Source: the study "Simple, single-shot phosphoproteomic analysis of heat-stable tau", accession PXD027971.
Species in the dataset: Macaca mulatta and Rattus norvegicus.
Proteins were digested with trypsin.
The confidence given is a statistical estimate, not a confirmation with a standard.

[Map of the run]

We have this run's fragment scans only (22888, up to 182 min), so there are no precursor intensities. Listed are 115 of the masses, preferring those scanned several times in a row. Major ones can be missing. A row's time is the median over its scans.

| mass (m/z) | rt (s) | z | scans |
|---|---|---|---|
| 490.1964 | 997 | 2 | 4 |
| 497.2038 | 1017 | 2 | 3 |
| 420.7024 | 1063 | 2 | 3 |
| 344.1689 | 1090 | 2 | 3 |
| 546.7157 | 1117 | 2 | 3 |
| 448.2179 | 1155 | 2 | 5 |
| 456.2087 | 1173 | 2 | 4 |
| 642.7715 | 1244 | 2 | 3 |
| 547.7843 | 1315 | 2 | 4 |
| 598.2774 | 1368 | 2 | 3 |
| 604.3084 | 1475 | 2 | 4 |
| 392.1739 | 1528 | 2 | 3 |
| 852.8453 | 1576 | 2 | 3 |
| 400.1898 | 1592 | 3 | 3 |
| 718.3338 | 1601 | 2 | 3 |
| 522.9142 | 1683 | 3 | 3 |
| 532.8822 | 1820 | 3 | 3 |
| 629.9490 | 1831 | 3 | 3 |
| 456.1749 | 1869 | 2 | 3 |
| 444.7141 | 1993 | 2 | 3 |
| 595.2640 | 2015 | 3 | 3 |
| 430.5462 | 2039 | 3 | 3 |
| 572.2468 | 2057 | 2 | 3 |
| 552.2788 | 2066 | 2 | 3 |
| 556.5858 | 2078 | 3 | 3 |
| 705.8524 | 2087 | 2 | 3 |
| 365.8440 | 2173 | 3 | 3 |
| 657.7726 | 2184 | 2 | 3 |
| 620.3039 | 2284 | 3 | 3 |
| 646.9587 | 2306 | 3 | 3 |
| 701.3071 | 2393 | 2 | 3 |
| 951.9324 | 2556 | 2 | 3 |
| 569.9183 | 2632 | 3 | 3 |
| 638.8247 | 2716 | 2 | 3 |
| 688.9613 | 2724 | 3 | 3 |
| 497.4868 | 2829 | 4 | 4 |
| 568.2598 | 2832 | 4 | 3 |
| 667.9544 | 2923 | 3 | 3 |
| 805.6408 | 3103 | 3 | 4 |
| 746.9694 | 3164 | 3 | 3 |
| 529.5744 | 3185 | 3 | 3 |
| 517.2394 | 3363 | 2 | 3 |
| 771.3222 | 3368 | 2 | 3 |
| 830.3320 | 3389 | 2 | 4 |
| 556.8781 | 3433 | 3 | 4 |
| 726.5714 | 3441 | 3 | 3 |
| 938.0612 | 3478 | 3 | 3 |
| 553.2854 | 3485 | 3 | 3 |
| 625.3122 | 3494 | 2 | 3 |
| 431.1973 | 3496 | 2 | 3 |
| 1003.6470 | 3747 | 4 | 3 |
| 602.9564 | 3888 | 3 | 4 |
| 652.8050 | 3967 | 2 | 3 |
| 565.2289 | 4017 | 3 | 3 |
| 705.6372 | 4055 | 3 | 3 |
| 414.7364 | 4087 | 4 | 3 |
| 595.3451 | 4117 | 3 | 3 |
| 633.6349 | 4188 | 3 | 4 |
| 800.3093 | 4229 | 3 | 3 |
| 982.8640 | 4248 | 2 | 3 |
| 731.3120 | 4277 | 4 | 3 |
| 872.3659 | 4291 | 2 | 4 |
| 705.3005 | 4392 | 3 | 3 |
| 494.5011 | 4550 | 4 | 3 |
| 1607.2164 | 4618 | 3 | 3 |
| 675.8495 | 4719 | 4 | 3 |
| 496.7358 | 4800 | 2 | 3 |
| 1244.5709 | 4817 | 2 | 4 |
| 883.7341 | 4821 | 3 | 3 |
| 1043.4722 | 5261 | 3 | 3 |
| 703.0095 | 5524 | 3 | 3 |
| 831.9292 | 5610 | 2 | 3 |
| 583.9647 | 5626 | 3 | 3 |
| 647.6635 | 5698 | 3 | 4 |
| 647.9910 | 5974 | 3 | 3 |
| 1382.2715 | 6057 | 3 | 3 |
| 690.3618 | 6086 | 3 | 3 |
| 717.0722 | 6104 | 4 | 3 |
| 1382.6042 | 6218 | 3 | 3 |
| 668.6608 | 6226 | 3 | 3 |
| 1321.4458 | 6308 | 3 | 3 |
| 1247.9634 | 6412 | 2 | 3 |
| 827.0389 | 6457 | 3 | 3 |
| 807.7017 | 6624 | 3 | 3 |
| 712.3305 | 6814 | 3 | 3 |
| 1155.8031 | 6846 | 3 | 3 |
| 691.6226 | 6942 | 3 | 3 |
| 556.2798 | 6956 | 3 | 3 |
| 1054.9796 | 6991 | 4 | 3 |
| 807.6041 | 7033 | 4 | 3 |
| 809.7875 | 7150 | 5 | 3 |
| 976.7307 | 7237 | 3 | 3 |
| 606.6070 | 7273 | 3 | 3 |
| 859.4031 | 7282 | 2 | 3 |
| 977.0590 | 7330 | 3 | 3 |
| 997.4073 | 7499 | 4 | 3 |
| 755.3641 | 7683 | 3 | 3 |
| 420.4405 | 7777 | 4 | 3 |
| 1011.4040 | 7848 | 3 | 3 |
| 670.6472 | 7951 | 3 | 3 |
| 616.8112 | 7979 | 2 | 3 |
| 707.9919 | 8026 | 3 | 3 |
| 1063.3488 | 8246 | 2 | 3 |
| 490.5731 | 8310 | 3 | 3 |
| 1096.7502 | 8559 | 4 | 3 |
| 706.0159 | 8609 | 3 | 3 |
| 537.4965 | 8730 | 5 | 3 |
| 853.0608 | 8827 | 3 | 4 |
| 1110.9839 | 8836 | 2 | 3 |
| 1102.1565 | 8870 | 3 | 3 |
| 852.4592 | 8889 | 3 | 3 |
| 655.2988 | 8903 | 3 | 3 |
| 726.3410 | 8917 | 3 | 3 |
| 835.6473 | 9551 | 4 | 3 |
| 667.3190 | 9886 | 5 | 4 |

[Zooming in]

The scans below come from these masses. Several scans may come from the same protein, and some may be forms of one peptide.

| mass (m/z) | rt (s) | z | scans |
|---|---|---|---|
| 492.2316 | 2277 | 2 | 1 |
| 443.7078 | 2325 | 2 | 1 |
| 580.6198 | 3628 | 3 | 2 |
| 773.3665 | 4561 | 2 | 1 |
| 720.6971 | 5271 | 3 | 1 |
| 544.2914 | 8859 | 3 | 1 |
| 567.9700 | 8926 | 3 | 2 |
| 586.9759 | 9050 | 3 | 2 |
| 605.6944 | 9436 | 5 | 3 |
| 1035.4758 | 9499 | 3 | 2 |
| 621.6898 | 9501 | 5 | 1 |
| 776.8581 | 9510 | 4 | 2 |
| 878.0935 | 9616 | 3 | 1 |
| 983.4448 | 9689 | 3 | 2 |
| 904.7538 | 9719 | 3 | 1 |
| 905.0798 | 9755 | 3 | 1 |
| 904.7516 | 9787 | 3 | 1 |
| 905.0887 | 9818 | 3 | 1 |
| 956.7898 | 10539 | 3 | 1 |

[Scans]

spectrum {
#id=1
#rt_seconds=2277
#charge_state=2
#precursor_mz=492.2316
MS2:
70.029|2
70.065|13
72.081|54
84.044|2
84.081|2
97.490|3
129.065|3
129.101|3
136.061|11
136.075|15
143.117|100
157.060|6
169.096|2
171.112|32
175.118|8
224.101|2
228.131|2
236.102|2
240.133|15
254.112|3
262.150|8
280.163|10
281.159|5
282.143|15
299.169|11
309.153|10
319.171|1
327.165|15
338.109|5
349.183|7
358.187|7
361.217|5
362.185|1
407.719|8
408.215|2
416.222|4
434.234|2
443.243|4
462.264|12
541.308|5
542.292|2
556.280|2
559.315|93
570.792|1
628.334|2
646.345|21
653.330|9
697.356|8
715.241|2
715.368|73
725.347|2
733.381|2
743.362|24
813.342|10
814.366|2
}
Ranking:
- AVS[Phospho]SPTVSR, 99%
Protein: Tubulin polymerization-promoting protein (Tppp, D3ZQL7, Rattus norvegicus)
Peak identities: {"a2": 143.117, "y5": 559.315, "y7-H3PO4": 715.368, "Imm-V": 72.081, "b2": 171.112, "y6": 646.345, "b3-H3PO4": 240.133, "b4-H3PO4": 327.165, "Imm-P": 70.065, "y4": 462.264, "y7": 813.342, "y5²⁺": 280.163, "y1": 175.118, "y8-H3PO4²⁺": 407.719, "y2": 262.150, "y7-H3PO4²⁺": 358.187, "b3": 338.109, "y5-H2O": 541.308, "y3": 361.217, "parent-H3PO4²⁺": 443.243, "y6-H2O": 628.334, "y5-NH3": 542.292}

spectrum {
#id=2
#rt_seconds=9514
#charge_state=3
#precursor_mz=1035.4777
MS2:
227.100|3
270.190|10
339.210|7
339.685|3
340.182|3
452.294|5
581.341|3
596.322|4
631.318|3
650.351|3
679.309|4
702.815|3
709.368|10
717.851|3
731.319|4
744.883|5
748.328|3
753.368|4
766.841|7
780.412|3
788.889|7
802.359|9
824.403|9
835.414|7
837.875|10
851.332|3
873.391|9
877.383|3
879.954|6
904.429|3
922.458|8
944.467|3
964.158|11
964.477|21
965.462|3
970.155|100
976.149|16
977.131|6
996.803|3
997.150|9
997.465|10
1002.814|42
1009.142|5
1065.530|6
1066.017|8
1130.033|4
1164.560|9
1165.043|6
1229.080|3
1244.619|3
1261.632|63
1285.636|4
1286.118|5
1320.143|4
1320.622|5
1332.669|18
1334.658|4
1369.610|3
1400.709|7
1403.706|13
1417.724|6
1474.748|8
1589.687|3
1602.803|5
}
Ranking:
- RLS[Phospho]LES[Phospho]EGANEGAAAAPELSALEEAFRR, 90%
Protein: Tubulin polymerization-promoting protein (Tppp, D3ZQL7, Rattus norvegicus)
Peak identities: {"parent-H3PO4³⁺": 1002.814, "b2": 270.190, "y12²⁺": 709.368, "y23-H3PO4²⁺": 1164.560, "y12-NH3": 1400.709, "b3-H3PO4": 339.210, "y21²⁺": 1065.530, "b23-H3PO4²⁺": 1165.043, "y17²⁺": 879.954, "y12": 1417.724, "b4-H3PO4": 452.294, "y13²⁺": 744.883, "y22²⁺": 1130.033, "b5": 679.309, "y25-H3PO4²⁺": 1285.636, "y10²⁺": 596.322, "y24-H3PO4²⁺": 1229.080, "y5²⁺": 339.685, "b16-H3PO4": 1589.687, "y14²⁺": 780.412, "b5-H3PO4": 581.341, "y18²⁺": 944.467, "b7-H3PO4": 877.383, "internal PEL": 340.182, "b6-H3PO4": 748.328}

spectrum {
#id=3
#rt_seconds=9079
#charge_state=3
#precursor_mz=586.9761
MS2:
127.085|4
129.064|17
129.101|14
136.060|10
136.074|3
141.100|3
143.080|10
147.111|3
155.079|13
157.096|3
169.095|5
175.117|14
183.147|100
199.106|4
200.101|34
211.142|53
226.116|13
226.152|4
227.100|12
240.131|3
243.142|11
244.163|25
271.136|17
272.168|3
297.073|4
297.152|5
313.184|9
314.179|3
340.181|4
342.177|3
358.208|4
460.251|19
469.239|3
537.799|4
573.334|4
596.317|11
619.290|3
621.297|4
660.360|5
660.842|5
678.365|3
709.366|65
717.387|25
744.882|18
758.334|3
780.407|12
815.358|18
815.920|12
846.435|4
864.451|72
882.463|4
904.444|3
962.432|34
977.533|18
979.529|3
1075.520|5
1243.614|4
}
Relative to scan 2, the neutral mass is about 1345.50 Da lighter. The peaks in common include scan 2's y10²⁺, y12²⁺, y13²⁺ and y14²⁺.
Ranking:
- GAAAAPELSALEEAFRR, 99%
Protein: Tubulin polymerization-promoting protein (Tppp, D3ZQL7, Rattus norvegicus)
Peak identities: {"y12²⁺": 709.366, "b3": 200.101, "y13²⁺": 744.882, "b2": 129.064, "b4": 271.136, "y1": 175.117, "y14²⁺": 780.407, "y15²⁺": 815.920, "y10²⁺": 596.317, "a4": 243.142, "y11²⁺": 660.842, "internal PEL": 340.181, "b5": 342.177, "a5": 314.179, "y5": 678.365, "internal AAP": 240.131}

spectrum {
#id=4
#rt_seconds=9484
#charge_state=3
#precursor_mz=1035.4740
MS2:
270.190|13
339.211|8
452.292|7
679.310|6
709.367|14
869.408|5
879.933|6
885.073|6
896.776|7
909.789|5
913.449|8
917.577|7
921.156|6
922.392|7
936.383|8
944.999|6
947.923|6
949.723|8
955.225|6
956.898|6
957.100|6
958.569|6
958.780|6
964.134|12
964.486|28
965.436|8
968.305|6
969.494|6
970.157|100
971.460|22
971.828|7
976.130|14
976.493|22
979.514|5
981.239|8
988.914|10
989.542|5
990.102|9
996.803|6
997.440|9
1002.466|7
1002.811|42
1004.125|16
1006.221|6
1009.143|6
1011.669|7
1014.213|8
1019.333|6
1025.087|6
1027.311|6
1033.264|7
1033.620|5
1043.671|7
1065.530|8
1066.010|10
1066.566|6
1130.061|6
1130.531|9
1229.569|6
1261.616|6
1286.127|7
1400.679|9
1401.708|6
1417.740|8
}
Same precursor as scan 2. Shared peaks include scan 2's b2, b5, y12, y12²⁺ and y21²⁺.
Ranking:
- RLS[Phospho]LES[Phospho]EGANEGAAAAPELSALEEAFRR, 90%
Protein: Tubulin polymerization-promoting protein (Tppp, D3ZQL7, Rattus norvegicus)
Peak identities: {"parent-H3PO4³⁺": 1002.811, "y12²⁺": 709.367, "b2": 270.190, "y12": 1417.740, "b3-H3PO4": 339.211, "y21²⁺": 1065.530, "b4-H3PO4": 452.292, "b5": 679.310, "y22²⁺": 1130.061, "b24-H3PO4²⁺": 1229.569}

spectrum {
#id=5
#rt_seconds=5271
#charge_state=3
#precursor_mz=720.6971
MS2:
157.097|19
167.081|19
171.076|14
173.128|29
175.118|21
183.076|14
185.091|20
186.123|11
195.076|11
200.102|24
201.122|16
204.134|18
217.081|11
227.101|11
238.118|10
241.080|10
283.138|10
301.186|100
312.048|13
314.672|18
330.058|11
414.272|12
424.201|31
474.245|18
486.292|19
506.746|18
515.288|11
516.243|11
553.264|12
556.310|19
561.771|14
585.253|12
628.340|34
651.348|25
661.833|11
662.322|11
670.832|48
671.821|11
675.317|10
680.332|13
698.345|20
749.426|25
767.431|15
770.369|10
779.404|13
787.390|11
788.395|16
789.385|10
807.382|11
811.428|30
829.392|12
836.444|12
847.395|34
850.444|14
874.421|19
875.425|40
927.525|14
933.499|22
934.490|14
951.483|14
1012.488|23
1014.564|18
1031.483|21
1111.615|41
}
Ranking:
- AQSVS[Phospho]PVQATPSGGSAQLLPGK, 75%
- AQS[Phospho]VSPVQATPSGGSAQLLPGK, 15%
Protein: Protein capicua homolog (Cic, A0A8I6APH0, Rattus norvegicus)
Peak identities, assuming the first: {"y3": 301.186, "y12": 1111.615, "b7-H3PO4": 651.348, "b2": 200.102, "y12²⁺": 556.310, "y11": 1014.564, "y2": 204.134, "b2-NH3": 183.076, "y10": 927.525, "b9-H3PO4": 850.444, "b10-H3PO4": 951.483, "b8-H3PO4": 779.404, "y4": 414.272, "y2-H2O": 186.123}

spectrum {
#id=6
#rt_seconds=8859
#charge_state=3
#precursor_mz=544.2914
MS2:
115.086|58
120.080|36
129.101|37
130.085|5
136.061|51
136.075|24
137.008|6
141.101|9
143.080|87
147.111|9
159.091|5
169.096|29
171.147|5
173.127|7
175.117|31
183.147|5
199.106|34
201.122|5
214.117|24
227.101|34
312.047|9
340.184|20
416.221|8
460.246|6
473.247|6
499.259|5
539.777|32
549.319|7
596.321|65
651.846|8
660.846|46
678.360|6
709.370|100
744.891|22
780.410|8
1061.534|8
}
Compared with scan 3, this peptide measures about 128.05 Da lighter. Recurring here: that scan's y1, y5, y10²⁺, y11²⁺, y12²⁺, y13²⁺ and y14²⁺. Shifted by that mass: that scan's b4 to 143.080 (b2 here), b5 to 214.117 (b3 here).
Ranking:
- AAAPELSALEEAFRR, 99%
Protein: Tubulin polymerization-promoting protein (Tppp, D3ZQL7, Rattus norvegicus)
Peak identities: {"y12²⁺": 709.370, "b2": 143.080, "y10²⁺": 596.321, "a2": 115.086, "y11²⁺": 660.846, "Imm-F": 120.080, "internal PE-CO": 199.106, "internal PE": 227.101, "y9²⁺": 539.777, "y1": 175.117, "internal AP": 169.096, "b3": 214.117, "y13²⁺": 744.891, "internal PEL": 340.184, "internal AP-CO": 141.101, "y14²⁺": 780.410, "y9-NH3": 1061.534, "y11-H2O²⁺": 651.846, "internal LS-CO": 173.127, "y4": 549.319, "y5": 678.360, "y12³⁺": 473.247, "internal LS": 201.122}

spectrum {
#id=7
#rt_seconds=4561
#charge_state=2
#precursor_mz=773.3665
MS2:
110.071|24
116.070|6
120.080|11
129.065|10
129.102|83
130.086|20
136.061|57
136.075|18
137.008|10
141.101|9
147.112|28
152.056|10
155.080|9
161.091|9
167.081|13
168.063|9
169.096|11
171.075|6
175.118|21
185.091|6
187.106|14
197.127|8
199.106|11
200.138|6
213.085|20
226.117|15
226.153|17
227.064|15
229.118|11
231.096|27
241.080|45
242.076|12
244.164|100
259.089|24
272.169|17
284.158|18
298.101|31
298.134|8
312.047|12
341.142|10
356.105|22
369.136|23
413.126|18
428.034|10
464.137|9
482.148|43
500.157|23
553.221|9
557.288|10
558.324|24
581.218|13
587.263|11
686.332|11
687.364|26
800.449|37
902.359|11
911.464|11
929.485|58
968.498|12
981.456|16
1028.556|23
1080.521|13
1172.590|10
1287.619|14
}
Ranking:
- EEDGSVELESQVPK, 99%
Protein: Uncharacterized protein RGD1308601_predicted (Ark2n, A6KMV4, Rattus norvegicus)
Peak identities: {"y2": 244.164, "y1-H2O": 129.102, "y8": 929.485, "b2-H2O": 241.080, "y7": 800.449, "y1": 147.112, "a2": 231.096, "y6": 687.364, "y5": 558.324, "b2": 259.089, "b5-H2O": 500.157, "y9": 1028.556, "b3-H2O": 356.105, "y1-NH3": 130.086, "b4-H2O": 413.126, "y2-H2O": 226.153, "y12": 1287.619, "y8-H2O": 911.464, "y11": 1172.590}

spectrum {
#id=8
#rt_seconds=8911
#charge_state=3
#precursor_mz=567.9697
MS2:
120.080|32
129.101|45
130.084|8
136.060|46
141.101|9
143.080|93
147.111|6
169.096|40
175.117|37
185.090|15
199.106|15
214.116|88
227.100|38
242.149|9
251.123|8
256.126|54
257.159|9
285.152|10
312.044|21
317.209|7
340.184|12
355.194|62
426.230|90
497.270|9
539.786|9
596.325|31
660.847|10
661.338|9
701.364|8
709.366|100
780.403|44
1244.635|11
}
Against scan 3, this peptide measures about 57.02 Da lighter. Recurring here: scan 3's y1, y10²⁺, y11²⁺, y12²⁺ and y14²⁺. Shifted by that mass: that scan's b3 to 143.080 (b2 here), b4 to 214.116 (b3 here), b5 to 285.152 (b4 here).
Ranking:
- AAAAPELSALEEAFRR, 90%
Protein: Tubulin polymerization-promoting protein (Tppp, D3ZQL7, Rattus norvegicus)
Peak identities: {"y12²⁺": 709.366, "b2": 143.080, "b3": 214.116, "y14²⁺": 780.403, "internal AP": 169.096, "internal PE": 227.100, "y1": 175.117, "Imm-F": 120.080, "y10²⁺": 596.325, "internal PE-CO": 199.106, "internal PEL": 340.184, "y11²⁺": 660.847, "b4": 285.152, "y5-NH3": 661.338, "a4": 257.159, "internal AP-CO": 141.101}

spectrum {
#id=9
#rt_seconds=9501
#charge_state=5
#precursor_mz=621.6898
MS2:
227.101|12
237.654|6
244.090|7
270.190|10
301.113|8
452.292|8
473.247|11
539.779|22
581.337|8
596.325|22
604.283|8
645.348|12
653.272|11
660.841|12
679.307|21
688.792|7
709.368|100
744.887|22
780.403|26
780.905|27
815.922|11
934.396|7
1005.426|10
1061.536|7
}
Same neutral mass as scan 2, at another charge and at about the same time. The peaks in common include that scan's b2, b5, y10²⁺, y12²⁺, y13²⁺ and y14²⁺.
Ranking:
- RLS[Phospho]LES[Phospho]EGANEGAAAAPELSALEEAFRR, 90%
Protein: Tubulin polymerization-promoting protein (Tppp, D3ZQL7, Rattus norvegicus)
Peak identities: {"y12²⁺": 709.368, "y14²⁺ isotope": 780.905, "y14²⁺": 780.403, "y9²⁺": 539.779, "y13²⁺": 744.887, "y10²⁺": 596.325, "b5": 679.307, "y11²⁺": 660.841, "internal PE": 227.101, "y12³⁺": 473.247, "y15²⁺": 815.922, "b12-H3PO4²⁺": 653.272, "b9-H3PO4": 1005.426, "b2": 270.190, "b5-H3PO4": 581.337, "b4-H3PO4": 452.292, "internal NEG": 301.113, "internal NE": 244.090, "b8-H3PO4": 934.396, "b13-H3PO4²⁺": 688.792}

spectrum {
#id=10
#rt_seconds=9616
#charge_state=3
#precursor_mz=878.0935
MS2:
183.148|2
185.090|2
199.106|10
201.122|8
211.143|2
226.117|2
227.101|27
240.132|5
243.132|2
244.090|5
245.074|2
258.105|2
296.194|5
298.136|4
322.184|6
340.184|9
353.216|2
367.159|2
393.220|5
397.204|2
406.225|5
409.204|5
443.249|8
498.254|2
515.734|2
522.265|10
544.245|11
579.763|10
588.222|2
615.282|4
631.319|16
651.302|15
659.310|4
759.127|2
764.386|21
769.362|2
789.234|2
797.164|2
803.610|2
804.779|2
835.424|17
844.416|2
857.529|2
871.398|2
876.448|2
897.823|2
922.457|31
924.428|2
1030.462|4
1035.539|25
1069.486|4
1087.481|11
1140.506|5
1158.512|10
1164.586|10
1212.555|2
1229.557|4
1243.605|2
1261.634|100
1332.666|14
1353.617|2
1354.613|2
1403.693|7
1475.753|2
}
Ranking:
- LSLESEGANEGAAAAPELSALEEAFR, 99%
Protein: Tubulin polymerization-promoting protein (Tppp, D3ZQL7, Rattus norvegicus)
Peak identities: {"y11": 1261.634, "y8": 922.457, "internal PE": 227.101, "y9": 1035.539, "y6": 764.386, "y7": 835.424, "y11²⁺": 631.319, "y5": 651.302, "y12": 1332.666, "b11": 1087.481, "y4": 522.265, "y10": 1164.586, "internal PE-CO": 199.106, "b12": 1158.512, "internal PEL": 340.184, "b4": 443.249, "b2": 201.122, "y13": 1403.693, "y2": 322.184, "y3": 393.220, "b3-H2O": 296.194, "y7-H2O²⁺": 409.204, "b12-H2O": 1140.506, "internal NE": 244.090, "internal AAP": 240.132, "b13": 1229.557, "b10": 1030.462, "b11-H2O": 1069.486, "b6": 659.310, "internal APE": 298.136, "internal LE": 243.132, "y11-H2O": 1243.605, "b15-NH3": 1354.613, "b15-H2O": 1353.617, "b8-H2O": 769.362, "internal EGA": 258.105, "internal PELSA": 498.254}

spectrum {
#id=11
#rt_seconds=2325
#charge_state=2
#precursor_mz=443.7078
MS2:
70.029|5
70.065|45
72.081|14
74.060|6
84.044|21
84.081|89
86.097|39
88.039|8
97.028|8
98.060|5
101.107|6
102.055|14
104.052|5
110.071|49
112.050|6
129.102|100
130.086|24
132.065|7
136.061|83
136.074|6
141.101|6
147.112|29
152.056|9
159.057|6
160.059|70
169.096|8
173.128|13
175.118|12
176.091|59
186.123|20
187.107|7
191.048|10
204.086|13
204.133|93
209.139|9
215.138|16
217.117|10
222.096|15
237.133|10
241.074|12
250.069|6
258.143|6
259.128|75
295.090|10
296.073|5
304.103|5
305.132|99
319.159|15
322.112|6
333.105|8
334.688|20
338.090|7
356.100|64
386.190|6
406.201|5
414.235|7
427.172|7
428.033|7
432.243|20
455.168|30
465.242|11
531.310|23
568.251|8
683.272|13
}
Ranking:
- DCHVIDGK, 99%
Protein: Tubulin polymerization-promoting protein (Tppp, D3ZQL7, Rattus norvegicus)
Peak identities: {"y1-H2O": 129.102, "y2": 204.133, "Imm-K-NH3": 84.081, "b3": 356.100, "Imm-H": 110.071, "Imm-L/I": 86.097, "b4": 455.168, "y1": 147.112, "y1-NH3": 130.086, "y5": 531.310, "y6²⁺": 334.688, "y4": 432.243, "y2-H2O": 186.123, "y3": 319.159, "Imm-V": 72.081, "b6": 683.272, "internal HVID": 465.242, "a2": 191.048, "a1": 88.039, "b5": 568.251, "a4": 427.172, "y2-NH3": 187.107, "b3-H2O": 338.090, "y4-H2O": 414.235, "y7²⁺": 386.190, "Imm-K": 101.107}

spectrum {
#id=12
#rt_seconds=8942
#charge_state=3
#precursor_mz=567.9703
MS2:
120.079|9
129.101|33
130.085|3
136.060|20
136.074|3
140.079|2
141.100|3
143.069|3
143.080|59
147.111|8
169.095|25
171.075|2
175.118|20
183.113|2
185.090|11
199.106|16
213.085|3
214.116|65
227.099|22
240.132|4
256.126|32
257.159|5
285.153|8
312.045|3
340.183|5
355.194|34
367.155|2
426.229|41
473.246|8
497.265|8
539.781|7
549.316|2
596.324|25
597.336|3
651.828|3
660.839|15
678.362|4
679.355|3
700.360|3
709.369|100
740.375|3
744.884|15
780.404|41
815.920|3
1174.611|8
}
Same precursor as scan 8. The peaks in common include scan 8's b2, b3, b4, y1, y10²⁺, y11²⁺, y12²⁺ and y14²⁺.
Ranking:
- AAAAPELSALEEAFRR, 99%
Protein: Tubulin polymerization-promoting protein (Tppp, D3ZQL7, Rattus norvegicus)
Peak identities: {"y12²⁺": 709.369, "b3": 214.116, "b2": 143.080, "y14²⁺": 780.404, "y10²⁺": 596.324, "internal AP": 169.095, "internal PE": 227.099, "y1": 175.118, "internal PE-CO": 199.106, "y11²⁺": 660.839, "y13²⁺": 744.884, "Imm-F": 120.079, "y10-NH3": 1174.611, "b4": 285.153, "y9²⁺": 539.781, "a4": 257.159, "internal PEL": 340.183, "internal AAP": 240.132, "y5": 678.362, "y12-H2O²⁺": 700.360, "y15²⁺": 815.920, "internal AP-CO": 141.100, "y11-H2O²⁺": 651.828, "y4": 549.316}

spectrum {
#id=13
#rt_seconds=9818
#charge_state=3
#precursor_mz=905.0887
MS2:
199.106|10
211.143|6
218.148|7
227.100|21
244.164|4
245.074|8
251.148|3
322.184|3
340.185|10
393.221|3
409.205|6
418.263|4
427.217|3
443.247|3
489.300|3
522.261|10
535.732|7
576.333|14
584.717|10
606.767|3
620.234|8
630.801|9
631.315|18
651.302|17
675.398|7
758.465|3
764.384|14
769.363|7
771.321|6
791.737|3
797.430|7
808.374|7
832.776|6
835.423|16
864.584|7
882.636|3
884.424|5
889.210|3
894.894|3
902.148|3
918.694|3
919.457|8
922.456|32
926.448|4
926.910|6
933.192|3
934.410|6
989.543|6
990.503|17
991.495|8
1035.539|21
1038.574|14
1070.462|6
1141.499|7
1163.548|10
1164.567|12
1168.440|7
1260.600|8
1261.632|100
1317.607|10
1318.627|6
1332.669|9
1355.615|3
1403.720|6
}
Against scan 10, this peptide measures about 80.99 Da heavier. The peaks in common include scan 10's y5, y6, y7, y8, y9, y11, y11²⁺ and y12. Moved by the same mass: scan 10's b11 to 1168.440.
Ranking:
- LSLES[Phospho]EGAN[Deamidated]EGAAAAPELSALEEAFR, 90%
Protein: Tubulin polymerization-promoting protein (Tppp, D3ZQL7, Rattus norvegicus)
Peak identities: {"y11": 1261.632, "y8": 922.456, "y9": 1035.539, "internal PE": 227.100, "y11²⁺": 631.315, "y5": 651.302, "y7": 835.423, "y6": 764.384, "internal PE-CO": 199.106, "y4": 522.261, "internal PEL": 340.185, "y12": 1332.669, "internal N[Deamidated]E": 245.074, "b11": 1168.440, "b12-H3PO4": 1141.499, "b8-H3PO4": 769.363, "b11-H3PO4": 1070.462, "y7-H2O²⁺": 409.205, "y2": 322.184, "internal PELS": 427.217, "y3": 393.221, "b4": 443.247}

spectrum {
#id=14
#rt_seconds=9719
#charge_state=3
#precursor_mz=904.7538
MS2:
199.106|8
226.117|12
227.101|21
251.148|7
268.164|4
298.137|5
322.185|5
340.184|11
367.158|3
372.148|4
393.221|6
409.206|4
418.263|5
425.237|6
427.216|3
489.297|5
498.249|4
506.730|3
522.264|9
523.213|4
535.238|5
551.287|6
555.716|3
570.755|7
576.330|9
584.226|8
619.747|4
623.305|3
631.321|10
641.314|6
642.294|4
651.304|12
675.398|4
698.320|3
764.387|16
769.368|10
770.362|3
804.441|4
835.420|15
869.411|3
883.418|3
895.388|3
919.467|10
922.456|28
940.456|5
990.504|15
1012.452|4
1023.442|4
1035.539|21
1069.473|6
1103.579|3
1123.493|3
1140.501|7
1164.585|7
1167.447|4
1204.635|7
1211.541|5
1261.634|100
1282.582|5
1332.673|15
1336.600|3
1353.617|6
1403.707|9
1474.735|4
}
Relative to scan 13, this peptide measures about 1.00 Da lighter. The peaks in common include that scan's y5, y6, y7, y8, y9, y11, y11²⁺ and y12. Shifted by that mass: that scan's b11 to 1167.447.
Ranking:
- LS[Phospho]LESEGANEGAAAAPELSALEEAFR, 95%
Protein: Tubulin polymerization-promoting protein (Tppp, D3ZQL7, Rattus norvegicus)
Peak identities: {"y11": 1261.634, "y8": 922.456, "internal PE": 227.101, "y9": 1035.539, "y6": 764.387, "y12": 1332.673, "y7": 835.420, "y5": 651.304, "internal PEL": 340.184, "y11²⁺": 631.321, "b8-H3PO4": 769.368, "y13": 1403.707, "y4": 522.264, "internal PE-CO": 199.106, "y10": 1164.585, "b12-H3PO4": 1140.501, "y3": 393.221, "b11-H3PO4": 1069.473, "b4-H3PO4": 425.237, "b6-H3PO4": 641.314, "b15-H3PO4": 1353.617, "y2": 322.185, "b13-H3PO4": 1211.541, "b14-H3PO4": 1282.582, "internal APE": 298.137, "b11": 1167.447, "b10-H3PO4": 1012.452, "internal PELSA": 498.249, "y14": 1474.735, "b4": 523.213, "y7-H2O²⁺": 409.206, "internal EGAN": 372.148, "internal PELS": 427.216}

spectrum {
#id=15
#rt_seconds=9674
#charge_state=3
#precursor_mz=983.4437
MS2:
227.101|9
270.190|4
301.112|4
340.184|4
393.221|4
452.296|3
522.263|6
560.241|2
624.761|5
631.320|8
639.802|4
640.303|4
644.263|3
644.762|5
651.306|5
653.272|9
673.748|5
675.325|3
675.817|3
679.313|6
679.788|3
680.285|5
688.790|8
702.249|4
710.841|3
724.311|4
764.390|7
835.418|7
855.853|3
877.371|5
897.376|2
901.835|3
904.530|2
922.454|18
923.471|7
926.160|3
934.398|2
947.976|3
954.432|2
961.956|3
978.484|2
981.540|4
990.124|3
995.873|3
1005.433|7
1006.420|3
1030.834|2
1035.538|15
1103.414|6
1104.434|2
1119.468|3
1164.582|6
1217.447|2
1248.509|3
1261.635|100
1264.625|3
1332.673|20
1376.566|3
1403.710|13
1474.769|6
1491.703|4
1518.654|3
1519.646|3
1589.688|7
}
Relative to scan 4, the neutral mass is about 156.09 Da lighter. The peaks in common include that scan's b2 and b5. Moved by the same mass, divided by the ion's charge: scan 4's y12 to 1261.635 (y11 here), y12²⁺ to 631.320 (y11²⁺ here).
Ranking:
- RLS[Phospho]LES[Phospho]EGANEGAAAAPELSALEEAFR, 99%
Protein: Tubulin polymerization-promoting protein (Tppp, D3ZQL7, Rattus norvegicus)
Peak identities: {"y11": 1261.635, "y12": 1332.673, "y8": 922.454, "y9": 1035.538, "y13": 1403.710, "b12-H3PO4²⁺": 653.272, "internal PE": 227.101, "b13-H3PO4²⁺": 688.790, "y11²⁺": 631.320, "b16-H3PO4": 1589.688, "y7": 835.418, "y6": 764.390, "b9-H3PO4": 1005.433, "y10": 1164.582, "b9": 1103.414, "y4": 522.263, "b5": 679.313, "b11-H3PO4²⁺": 624.761, "b11²⁺": 673.748, "y5": 651.306, "b7-H3PO4": 877.371, "internal PEL": 340.184, "b2": 270.190, "internal NEG": 301.112, "b14-H3PO4²⁺": 724.311, "y3": 393.221, "b15-H3PO4 isotope": 1519.646, "b4-H3PO4": 452.296, "b15-H3PO4": 1518.654, "b10-H3PO4": 1119.468, "b11-H3PO4": 1248.509, "b13-H3PO4": 1376.566, "b10": 1217.447, "b8-H3PO4": 934.398, "b10-H3PO4²⁺": 560.241}

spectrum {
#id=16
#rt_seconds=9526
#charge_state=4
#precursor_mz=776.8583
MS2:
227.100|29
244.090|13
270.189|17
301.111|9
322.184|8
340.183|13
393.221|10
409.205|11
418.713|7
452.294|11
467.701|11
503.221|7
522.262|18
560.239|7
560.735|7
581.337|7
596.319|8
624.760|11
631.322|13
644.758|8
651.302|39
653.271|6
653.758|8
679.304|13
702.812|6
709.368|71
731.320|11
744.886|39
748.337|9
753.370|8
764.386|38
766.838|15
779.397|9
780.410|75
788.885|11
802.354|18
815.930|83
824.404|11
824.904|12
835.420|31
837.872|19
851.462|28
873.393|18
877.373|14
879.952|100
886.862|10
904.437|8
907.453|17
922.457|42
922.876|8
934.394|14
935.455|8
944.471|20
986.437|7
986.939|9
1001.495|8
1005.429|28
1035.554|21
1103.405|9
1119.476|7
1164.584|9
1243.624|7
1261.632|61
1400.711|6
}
Same neutral mass as scan 4, at another charge. Shared peaks include scan 4's b2, b5 and y12²⁺.
Ranking:
- RLS[Phospho]LES[Phospho]EGANEGAAAAPELSALEEAFRR, 99%
Protein: Tubulin polymerization-promoting protein (Tppp, D3ZQL7, Rattus norvegicus)
Peak identities: {"y17²⁺": 879.952, "y15²⁺": 815.930, "y14²⁺": 780.410, "y12²⁺": 709.368, "y13²⁺": 744.886, "internal PE": 227.100, "b9-H3PO4": 1005.429, "y18²⁺": 944.471, "b2": 270.189, "b7-H3PO4": 877.373, "b8-H3PO4": 934.394, "internal NE": 244.090, "b5": 679.304, "internal PEL": 340.183, "b4-H3PO4": 452.294, "b8-H3PO4²⁺": 467.701, "b11-H3PO4²⁺": 624.760, "internal NEG": 301.111, "b6-H3PO4": 748.337, "b9": 1103.405, "y10²⁺": 596.319, "y19²⁺": 1001.495, "b5-H3PO4": 581.337, "b10-H3PO4": 1119.476, "b9-H3PO4²⁺": 503.221, "b10-H3PO4²⁺": 560.239, "y12-NH3": 1400.711, "b12-H3PO4²⁺": 653.271}

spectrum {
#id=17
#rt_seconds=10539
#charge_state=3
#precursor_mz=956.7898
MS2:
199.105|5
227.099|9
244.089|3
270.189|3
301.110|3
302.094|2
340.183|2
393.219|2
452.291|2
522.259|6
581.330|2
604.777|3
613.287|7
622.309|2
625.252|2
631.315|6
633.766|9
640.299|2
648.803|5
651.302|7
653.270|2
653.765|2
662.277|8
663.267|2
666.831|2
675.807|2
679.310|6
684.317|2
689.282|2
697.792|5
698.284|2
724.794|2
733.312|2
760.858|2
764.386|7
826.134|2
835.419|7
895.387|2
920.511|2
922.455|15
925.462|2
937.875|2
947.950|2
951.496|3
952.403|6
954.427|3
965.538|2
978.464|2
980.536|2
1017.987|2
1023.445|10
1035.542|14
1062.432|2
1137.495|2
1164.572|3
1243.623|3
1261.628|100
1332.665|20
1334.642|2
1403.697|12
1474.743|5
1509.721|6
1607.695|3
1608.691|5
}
Relative to scan 15, the neutral mass is about 79.96 Da lighter. The peaks in common include scan 15's y7, y8, y9, y10, y11, y11²⁺, y12 and y13. Moved by the same mass, divided by the ion's charge: scan 15's b9 to 1023.445, b10 to 1137.495, b11²⁺ to 633.766.
Ranking:
- RLS[Phospho]LESEGANEGAAAAPELSALEEAFR, 98%
Protein: Tubulin polymerization-promoting protein (Tppp, D3ZQL7, Rattus norvegicus)
Peak identities: {"y11": 1261.628, "y12": 1332.665, "y8": 922.455, "y9": 1035.542, "y13": 1403.697, "b9": 1023.445, "internal PE": 227.099, "b11²⁺": 633.766, "b12²⁺": 662.277, "y7": 835.419, "y5": 651.302, "y6": 764.386, "b12-H3PO4²⁺": 613.287, "y4": 522.259, "b8": 952.403, "y11²⁺": 631.315, "b5": 679.310, "b16-H3PO4": 1509.721, "y14": 1474.743, "b16 isotope": 1608.691, "b13-H3PO4²⁺": 648.803, "internal PE-CO": 199.105, "b13²⁺": 697.792, "b16": 1607.695, "internal NEG": 301.110, "b2": 270.189, "y11-H2O": 1243.623, "y10": 1164.572, "internal NE": 244.089, "y20-H2O²⁺": 978.464, "b7": 895.387, "b5-H3PO4": 581.330, "b13-NH3²⁺": 689.282, "b14-NH3²⁺": 724.794, "y3": 393.219, "b14-H3PO4²⁺": 684.317, "y12²⁺": 666.831, "b12-NH3²⁺": 653.765, "y11-H2O²⁺": 622.309, "b4-H3PO4": 452.291, "b10": 1137.495, "b9-H3PO4": 925.462, "b14²⁺": 733.312, "b12-H2O²⁺": 653.270, "b11-NH3²⁺": 625.252, "internal PEL": 340.183}

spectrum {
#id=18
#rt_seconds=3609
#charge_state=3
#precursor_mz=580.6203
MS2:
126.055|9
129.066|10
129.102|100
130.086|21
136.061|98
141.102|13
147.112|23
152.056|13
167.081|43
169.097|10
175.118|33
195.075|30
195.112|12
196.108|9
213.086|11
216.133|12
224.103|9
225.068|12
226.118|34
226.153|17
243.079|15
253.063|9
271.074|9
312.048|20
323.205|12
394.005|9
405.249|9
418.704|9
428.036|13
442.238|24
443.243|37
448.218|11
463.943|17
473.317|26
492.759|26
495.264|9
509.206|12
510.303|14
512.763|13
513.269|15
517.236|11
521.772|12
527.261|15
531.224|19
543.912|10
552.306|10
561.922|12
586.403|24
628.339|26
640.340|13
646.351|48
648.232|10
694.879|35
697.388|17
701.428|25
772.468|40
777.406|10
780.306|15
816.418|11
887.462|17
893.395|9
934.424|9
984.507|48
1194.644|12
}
Ranking:
- SS[Phospho]PPPPLPAEERPGTK, 65%
- S[Phospho]SPPPPLPAEERPGTK, 25%
Protein: Protein capicua homolog (Cic, A0A8I6APH0, Rattus norvegicus)
Peak identities, assuming the first: {"y1-H2O": 129.102, "y9": 984.507, "y12²⁺": 646.351, "y13²⁺": 694.879, "y9²⁺": 492.759, "y1": 147.112, "y1-NH3": 130.086, "y8": 887.462, "y11": 1194.644, "y7": 816.418, "b5-H3PO4": 448.218}

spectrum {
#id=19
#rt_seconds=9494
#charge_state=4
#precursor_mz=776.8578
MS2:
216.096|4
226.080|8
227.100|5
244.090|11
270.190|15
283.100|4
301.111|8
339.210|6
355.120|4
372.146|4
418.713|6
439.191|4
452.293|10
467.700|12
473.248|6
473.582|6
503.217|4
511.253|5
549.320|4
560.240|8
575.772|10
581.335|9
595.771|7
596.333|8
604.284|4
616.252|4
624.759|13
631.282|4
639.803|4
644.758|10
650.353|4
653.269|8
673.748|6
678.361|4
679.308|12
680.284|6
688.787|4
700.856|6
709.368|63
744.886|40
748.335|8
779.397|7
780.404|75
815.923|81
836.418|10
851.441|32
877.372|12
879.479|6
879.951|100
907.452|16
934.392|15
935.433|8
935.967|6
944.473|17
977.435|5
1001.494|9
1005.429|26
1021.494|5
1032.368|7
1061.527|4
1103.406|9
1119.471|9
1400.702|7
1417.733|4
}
The same neutral mass as scan 4, in a different charge state and at about the same time. Shared peaks include that scan's b2, b5, y12 and y12²⁺.
Ranking:
- RLS[Phospho]LES[Phospho]EGANEGAAAAPELSALEEAFRR, 99%
Protein: Tubulin polymerization-promoting protein (Tppp, D3ZQL7, Rattus norvegicus)
Peak identities: {"y17²⁺": 879.951, "y15²⁺": 815.923, "y14²⁺": 780.404, "y12²⁺": 709.368, "y13²⁺": 744.886, "y16²⁺": 851.441, "b9-H3PO4": 1005.429, "y18²⁺": 944.473, "b2": 270.190, "b8-H3PO4": 934.392, "b11-H3PO4²⁺": 624.759, "b7-H3PO4": 877.372, "b5": 679.308, "b8-H3PO4²⁺": 467.700, "internal NE": 244.090, "b4-H3PO4": 452.293, "b9": 1103.406, "b10-H3PO4": 1119.471, "y19²⁺": 1001.494, "b5-H3PO4": 581.335, "b6-H3PO4": 748.335, "b12-H3PO4²⁺": 653.269, "internal NE-H2O": 226.080, "b10-H3PO4²⁺": 560.240, "internal NEG": 301.111, "b8": 1032.368, "y12-NH3": 1400.702, "y12³⁺ isotope": 473.582, "y12³⁺": 473.248, "y18-NH3²⁺": 935.967, "y12-NH3²⁺": 700.856, "b3-H3PO4": 339.210, "b11²⁺": 673.748, "internal PE": 227.100, "b27³⁺": 977.435, "y12": 1417.733, "b13-H3PO4²⁺": 688.787, "y5": 678.361, "internal NEG-H2O": 283.100, "y9-NH3": 1061.527, "internal EGAN": 372.146, "internal NE-CO": 216.096, "b9-H3PO4²⁺": 503.217, "b7-H3PO4²⁺": 439.191, "y4": 549.320}

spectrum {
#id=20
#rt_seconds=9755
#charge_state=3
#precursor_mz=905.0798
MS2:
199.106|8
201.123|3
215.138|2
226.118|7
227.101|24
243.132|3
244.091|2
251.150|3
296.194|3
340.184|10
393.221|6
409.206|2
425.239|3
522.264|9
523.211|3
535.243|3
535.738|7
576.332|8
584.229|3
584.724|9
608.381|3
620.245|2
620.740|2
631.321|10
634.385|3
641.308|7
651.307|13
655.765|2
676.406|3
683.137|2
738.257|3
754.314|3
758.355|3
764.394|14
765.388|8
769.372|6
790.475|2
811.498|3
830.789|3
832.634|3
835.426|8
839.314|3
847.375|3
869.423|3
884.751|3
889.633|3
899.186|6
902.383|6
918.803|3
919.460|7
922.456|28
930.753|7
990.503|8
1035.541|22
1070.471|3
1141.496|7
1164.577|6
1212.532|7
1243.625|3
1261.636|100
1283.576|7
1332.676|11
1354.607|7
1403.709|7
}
The same precursor as scan 13. A modification may sit on another residue here, which would move the fragments between the two sites. Recurring here: scan 13's y5, y6, y7, y8, y9, y11, y11²⁺ and y12.
Ranking:
- LS[Phospho]LESEGAN[Deamidated]EGAAAAPELSALEEAFR, 90%
Protein: Tubulin polymerization-promoting protein (Tppp, D3ZQL7, Rattus norvegicus)
Peak identities: {"y11": 1261.636, "y8": 922.456, "internal PE": 227.101, "y9": 1035.541, "y6": 764.394, "y5": 651.307, "y12": 1332.676, "internal PEL": 340.184, "y11²⁺": 631.321, "y4": 522.264, "y7": 835.426, "internal PE-CO": 199.106, "y13": 1403.709, "b6-H3PO4": 641.308, "b14-H3PO4": 1283.576, "b13-H3PO4": 1212.532, "b12-H3PO4": 1141.496, "b15-H3PO4": 1354.607, "y10": 1164.577, "y3": 393.221, "b8-H3PO4": 769.372, "b4": 523.211, "y11-H2O": 1243.625, "internal LS": 201.123, "internal LE": 243.132, "b3-H3PO4": 296.194, "b4-H3PO4": 425.239, "y7-H2O²⁺": 409.206, "internal LE-CO": 215.138, "internal GAN[Deamidated]": 244.091}

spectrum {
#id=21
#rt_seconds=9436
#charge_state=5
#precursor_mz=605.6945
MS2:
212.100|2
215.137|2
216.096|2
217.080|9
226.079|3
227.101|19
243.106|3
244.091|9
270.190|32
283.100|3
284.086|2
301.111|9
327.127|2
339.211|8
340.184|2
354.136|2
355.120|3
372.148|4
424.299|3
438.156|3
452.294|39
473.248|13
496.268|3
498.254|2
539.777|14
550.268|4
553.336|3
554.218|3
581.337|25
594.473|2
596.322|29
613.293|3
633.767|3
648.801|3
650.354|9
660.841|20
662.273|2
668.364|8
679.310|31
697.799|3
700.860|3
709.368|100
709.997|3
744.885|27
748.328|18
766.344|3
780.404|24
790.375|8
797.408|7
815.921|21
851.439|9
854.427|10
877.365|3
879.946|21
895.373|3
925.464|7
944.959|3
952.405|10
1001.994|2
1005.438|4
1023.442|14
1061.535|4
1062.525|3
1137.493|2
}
Against scan 4, the neutral mass is about 79.96 Da lighter. The peaks in common include scan 4's b2, b5 and y12²⁺.
Ranking:
- RLS[Phospho]LESEGANEGAAAAPELSALEEAFRR, 99%
Protein: Tubulin polymerization-promoting protein (Tppp, D3ZQL7, Rattus norvegicus)
Peak identities: {"y12²⁺": 709.368, "b4-H3PO4": 452.294, "b2": 270.190, "b5": 679.310, "y10²⁺": 596.322, "y13²⁺": 744.885, "b5-H3PO4": 581.337, "y14²⁺": 780.404, "y17²⁺": 879.946, "y15²⁺": 815.921, "y11²⁺": 660.841, "internal PE": 227.101, "b6-H2O": 748.328, "y9²⁺": 539.777, "b9": 1023.442, "y12³⁺": 473.248, "b8-H3PO4": 854.427, "b8": 952.405, "internal NEG": 301.111, "internal NE": 244.091, "internal ES": 217.080, "y16²⁺": 851.439, "b3-H3PO4": 339.211, "y6-NH3": 790.375, "b6-H3PO4": 668.364, "b9-H3PO4": 925.464, "b7-H3PO4": 797.408, "y9-NH3": 1061.535, "b4": 550.268, "internal EGAN": 372.148, "b9-H2O": 1005.438, "b12-H3PO4²⁺": 613.293, "b11²⁺": 633.767, "b7-H2O": 877.365, "internal NE-H2O": 226.079, "b6": 766.344, "y8²⁺": 496.268, "b13²⁺": 697.799, "internal GAN": 243.106, "b7": 895.373, "y12-NH3²⁺": 700.860, "internal NEG-H2O": 283.100, "b13-H3PO4²⁺": 648.801, "b12²⁺": 662.273, "b10": 1137.493, "internal NE-CO": 216.096, "internal PEL": 340.184, "internal PELSA": 498.254}

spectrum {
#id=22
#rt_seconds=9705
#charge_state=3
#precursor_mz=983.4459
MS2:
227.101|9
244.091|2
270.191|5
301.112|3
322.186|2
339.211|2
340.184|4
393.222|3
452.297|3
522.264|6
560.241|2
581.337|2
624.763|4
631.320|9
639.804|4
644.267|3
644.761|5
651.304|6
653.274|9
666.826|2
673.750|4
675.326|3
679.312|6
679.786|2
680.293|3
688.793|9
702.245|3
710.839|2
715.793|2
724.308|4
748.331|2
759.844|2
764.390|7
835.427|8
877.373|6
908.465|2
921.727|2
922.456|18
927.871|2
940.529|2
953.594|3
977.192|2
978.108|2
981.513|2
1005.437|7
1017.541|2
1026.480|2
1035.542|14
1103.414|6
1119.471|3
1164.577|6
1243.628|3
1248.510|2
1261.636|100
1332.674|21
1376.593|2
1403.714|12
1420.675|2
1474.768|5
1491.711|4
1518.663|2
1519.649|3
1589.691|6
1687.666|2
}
The same precursor as scan 15. Shared peaks include that scan's y7, y8, y9, y10, y11, y11²⁺, y12 and y13.
Ranking:
- RLS[Phospho]LES[Phospho]EGANEGAAAAPELSALEEAFR, 99%
Protein: Tubulin polymerization-promoting protein (Tppp, D3ZQL7, Rattus norvegicus)
Peak identities: {"y11": 1261.636, "y12": 1332.674, "y8": 922.456, "y9": 1035.542, "y13": 1403.714, "internal PE": 227.101, "b13-H3PO4²⁺": 688.793, "y11²⁺": 631.320, "b12-H3PO4²⁺": 653.274, "y7": 835.427, "y6": 764.390, "b9-H3PO4": 1005.437, "b7-H3PO4": 877.373, "y5": 651.304, "y10": 1164.577, "b5": 679.312, "b16-H3PO4": 1589.691, "y4": 522.264, "b9": 1103.414, "b2": 270.191, "internal PEL": 340.184, "b11-H3PO4²⁺": 624.763, "b14-H3PO4²⁺": 724.308, "b11²⁺": 673.750, "y3": 393.222, "internal NEG": 301.112, "y11-H2O": 1243.628, "b4-H3PO4": 452.297, "b10-H3PO4": 1119.471, "b11-H3PO4": 1248.510, "b10-H3PO4²⁺": 560.241, "b6-H3PO4": 748.331, "b15-H3PO4": 1518.663, "y9-H2O": 1017.541, "b16": 1687.666, "b5-H3PO4": 581.337, "y2": 322.186, "b3-H3PO4": 339.211, "internal NE": 244.091}

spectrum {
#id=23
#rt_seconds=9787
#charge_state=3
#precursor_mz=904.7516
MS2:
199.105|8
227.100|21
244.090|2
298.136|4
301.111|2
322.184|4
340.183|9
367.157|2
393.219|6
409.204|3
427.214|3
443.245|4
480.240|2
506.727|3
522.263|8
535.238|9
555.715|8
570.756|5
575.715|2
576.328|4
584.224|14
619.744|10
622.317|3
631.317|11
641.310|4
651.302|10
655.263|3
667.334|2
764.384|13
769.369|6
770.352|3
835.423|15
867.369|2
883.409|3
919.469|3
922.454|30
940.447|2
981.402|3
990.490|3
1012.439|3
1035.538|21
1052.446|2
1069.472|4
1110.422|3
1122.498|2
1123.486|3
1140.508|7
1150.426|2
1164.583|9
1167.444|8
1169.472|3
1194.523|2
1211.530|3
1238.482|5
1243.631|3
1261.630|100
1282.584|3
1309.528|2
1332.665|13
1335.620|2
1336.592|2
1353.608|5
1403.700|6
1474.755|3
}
The same precursor as scan 14. A modification may sit on another residue here, which would move the fragments between the two sites. Recurring here: that scan's y7, y8, y9, y10, y11, y11²⁺, y12 and y13.
Ranking:
- LSLES[Phospho]EGANEGAAAAPELSALEEAFR, 95%
- LS[Phospho]LESEGANEGAAAAPELSALEEAFR, 5%
Protein: Tubulin polymerization-promoting protein (Tppp, D3ZQL7, Rattus norvegicus)
Peak identities, assuming the first: {"y11": 1261.630, "y8": 922.454, "y9": 1035.538, "internal PE": 227.100, "y7": 835.423, "y12": 1332.665, "y6": 764.384, "y11²⁺": 631.317, "y5": 651.302, "internal PEL": 340.183, "y10": 1164.583, "internal PE-CO": 199.105, "b11": 1167.444, "y4": 522.263, "b12-H3PO4": 1140.508, "y3": 393.219, "y13": 1403.700, "b8-H3PO4": 769.369, "b12": 1238.482, "b15-H3PO4": 1353.608, "b11-H3PO4": 1069.472, "b6-H3PO4": 641.310, "y2": 322.184, "b4": 443.245, "internal APE": 298.136, "b9-H3PO4": 883.409, "y11-H2O": 1243.631, "y11-H2O²⁺": 622.317, "b13-H3PO4": 1211.530, "b10": 1110.422, "b10-H3PO4": 1012.439, "internal PELS": 427.214, "b14-H3PO4": 1282.584, "internal NE": 244.090, "internal NEG": 301.111, "b11-NH3": 1150.426, "b13": 1309.528}

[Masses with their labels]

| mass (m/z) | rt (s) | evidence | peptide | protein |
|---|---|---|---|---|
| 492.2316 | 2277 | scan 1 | AVS[Phospho]SPTVSR | Tppp |
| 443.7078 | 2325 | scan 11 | DCHVIDGK | Tppp |
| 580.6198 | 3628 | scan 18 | SS[Phospho]PPPPLPAEERPGTK (site uncertain) | Cic |
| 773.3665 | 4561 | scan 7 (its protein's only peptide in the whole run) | EEDGSVELESQVPK | Ark2n (rests on one peptide) |
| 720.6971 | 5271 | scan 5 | AQSVS[Phospho]PVQATPSGGSAQLLPGK (site uncertain) | Cic |
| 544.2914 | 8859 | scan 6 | AAAPELSALEEAFRR | Tppp |
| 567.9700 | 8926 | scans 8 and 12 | AAAAPELSALEEAFRR | Tppp |
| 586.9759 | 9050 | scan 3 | GAAAAPELSALEEAFRR | Tppp |
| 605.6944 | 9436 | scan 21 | RLS[Phospho]LESEGANEGAAAAPELSALEEAFRR | Tppp |
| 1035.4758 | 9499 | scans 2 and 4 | RLS[Phospho]LES[Phospho]EGANEGAAAAPELSALEEAFRR | Tppp |
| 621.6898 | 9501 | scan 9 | RLS[Phospho]LES[Phospho]EGANEGAAAAPELSALEEAFRR | Tppp |
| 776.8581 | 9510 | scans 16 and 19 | RLS[Phospho]LES[Phospho]EGANEGAAAAPELSALEEAFRR | Tppp |
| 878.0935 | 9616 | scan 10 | LSLESEGANEGAAAAPELSALEEAFR | Tppp |
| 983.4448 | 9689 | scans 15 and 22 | RLS[Phospho]LES[Phospho]EGANEGAAAAPELSALEEAFR | Tppp |
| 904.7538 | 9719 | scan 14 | LS[Phospho]LESEGANEGAAAAPELSALEEAFR | Tppp |
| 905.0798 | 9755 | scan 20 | LS[Phospho]LESEGAN[Deamidated]EGAAAAPELSALEEAFR | Tppp |
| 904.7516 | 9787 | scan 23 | LSLES[Phospho]EGANEGAAAAPELSALEEAFR (site uncertain) | Tppp |
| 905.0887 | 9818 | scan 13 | LSLES[Phospho]EGAN[Deamidated]EGAAAAPELSALEEAFR | Tppp |
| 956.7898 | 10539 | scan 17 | RLS[Phospho]LESEGANEGAAAAPELSALEEAFR | Tppp |

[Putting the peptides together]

- Scans 1, 2, 3, 4, 6, 8, 9, 10, 11, 12, 13, 14, 15, 16, 17, 19, 20, 21, 22 and 23: 8 peptides of Tubulin polymerization-promoting protein (Tppp, D3ZQL7, Rattus norvegicus). These scans cover residues 29-56, 81-88 and 156-164 of its 218 residues.
- Scans 5 and 18: 2 peptides of Protein capicua homolog (Cic, A0A8I6APH0, Rattus norvegicus). These scans cover residues 1803-1824 and 2147-2162 of its 2513 residues.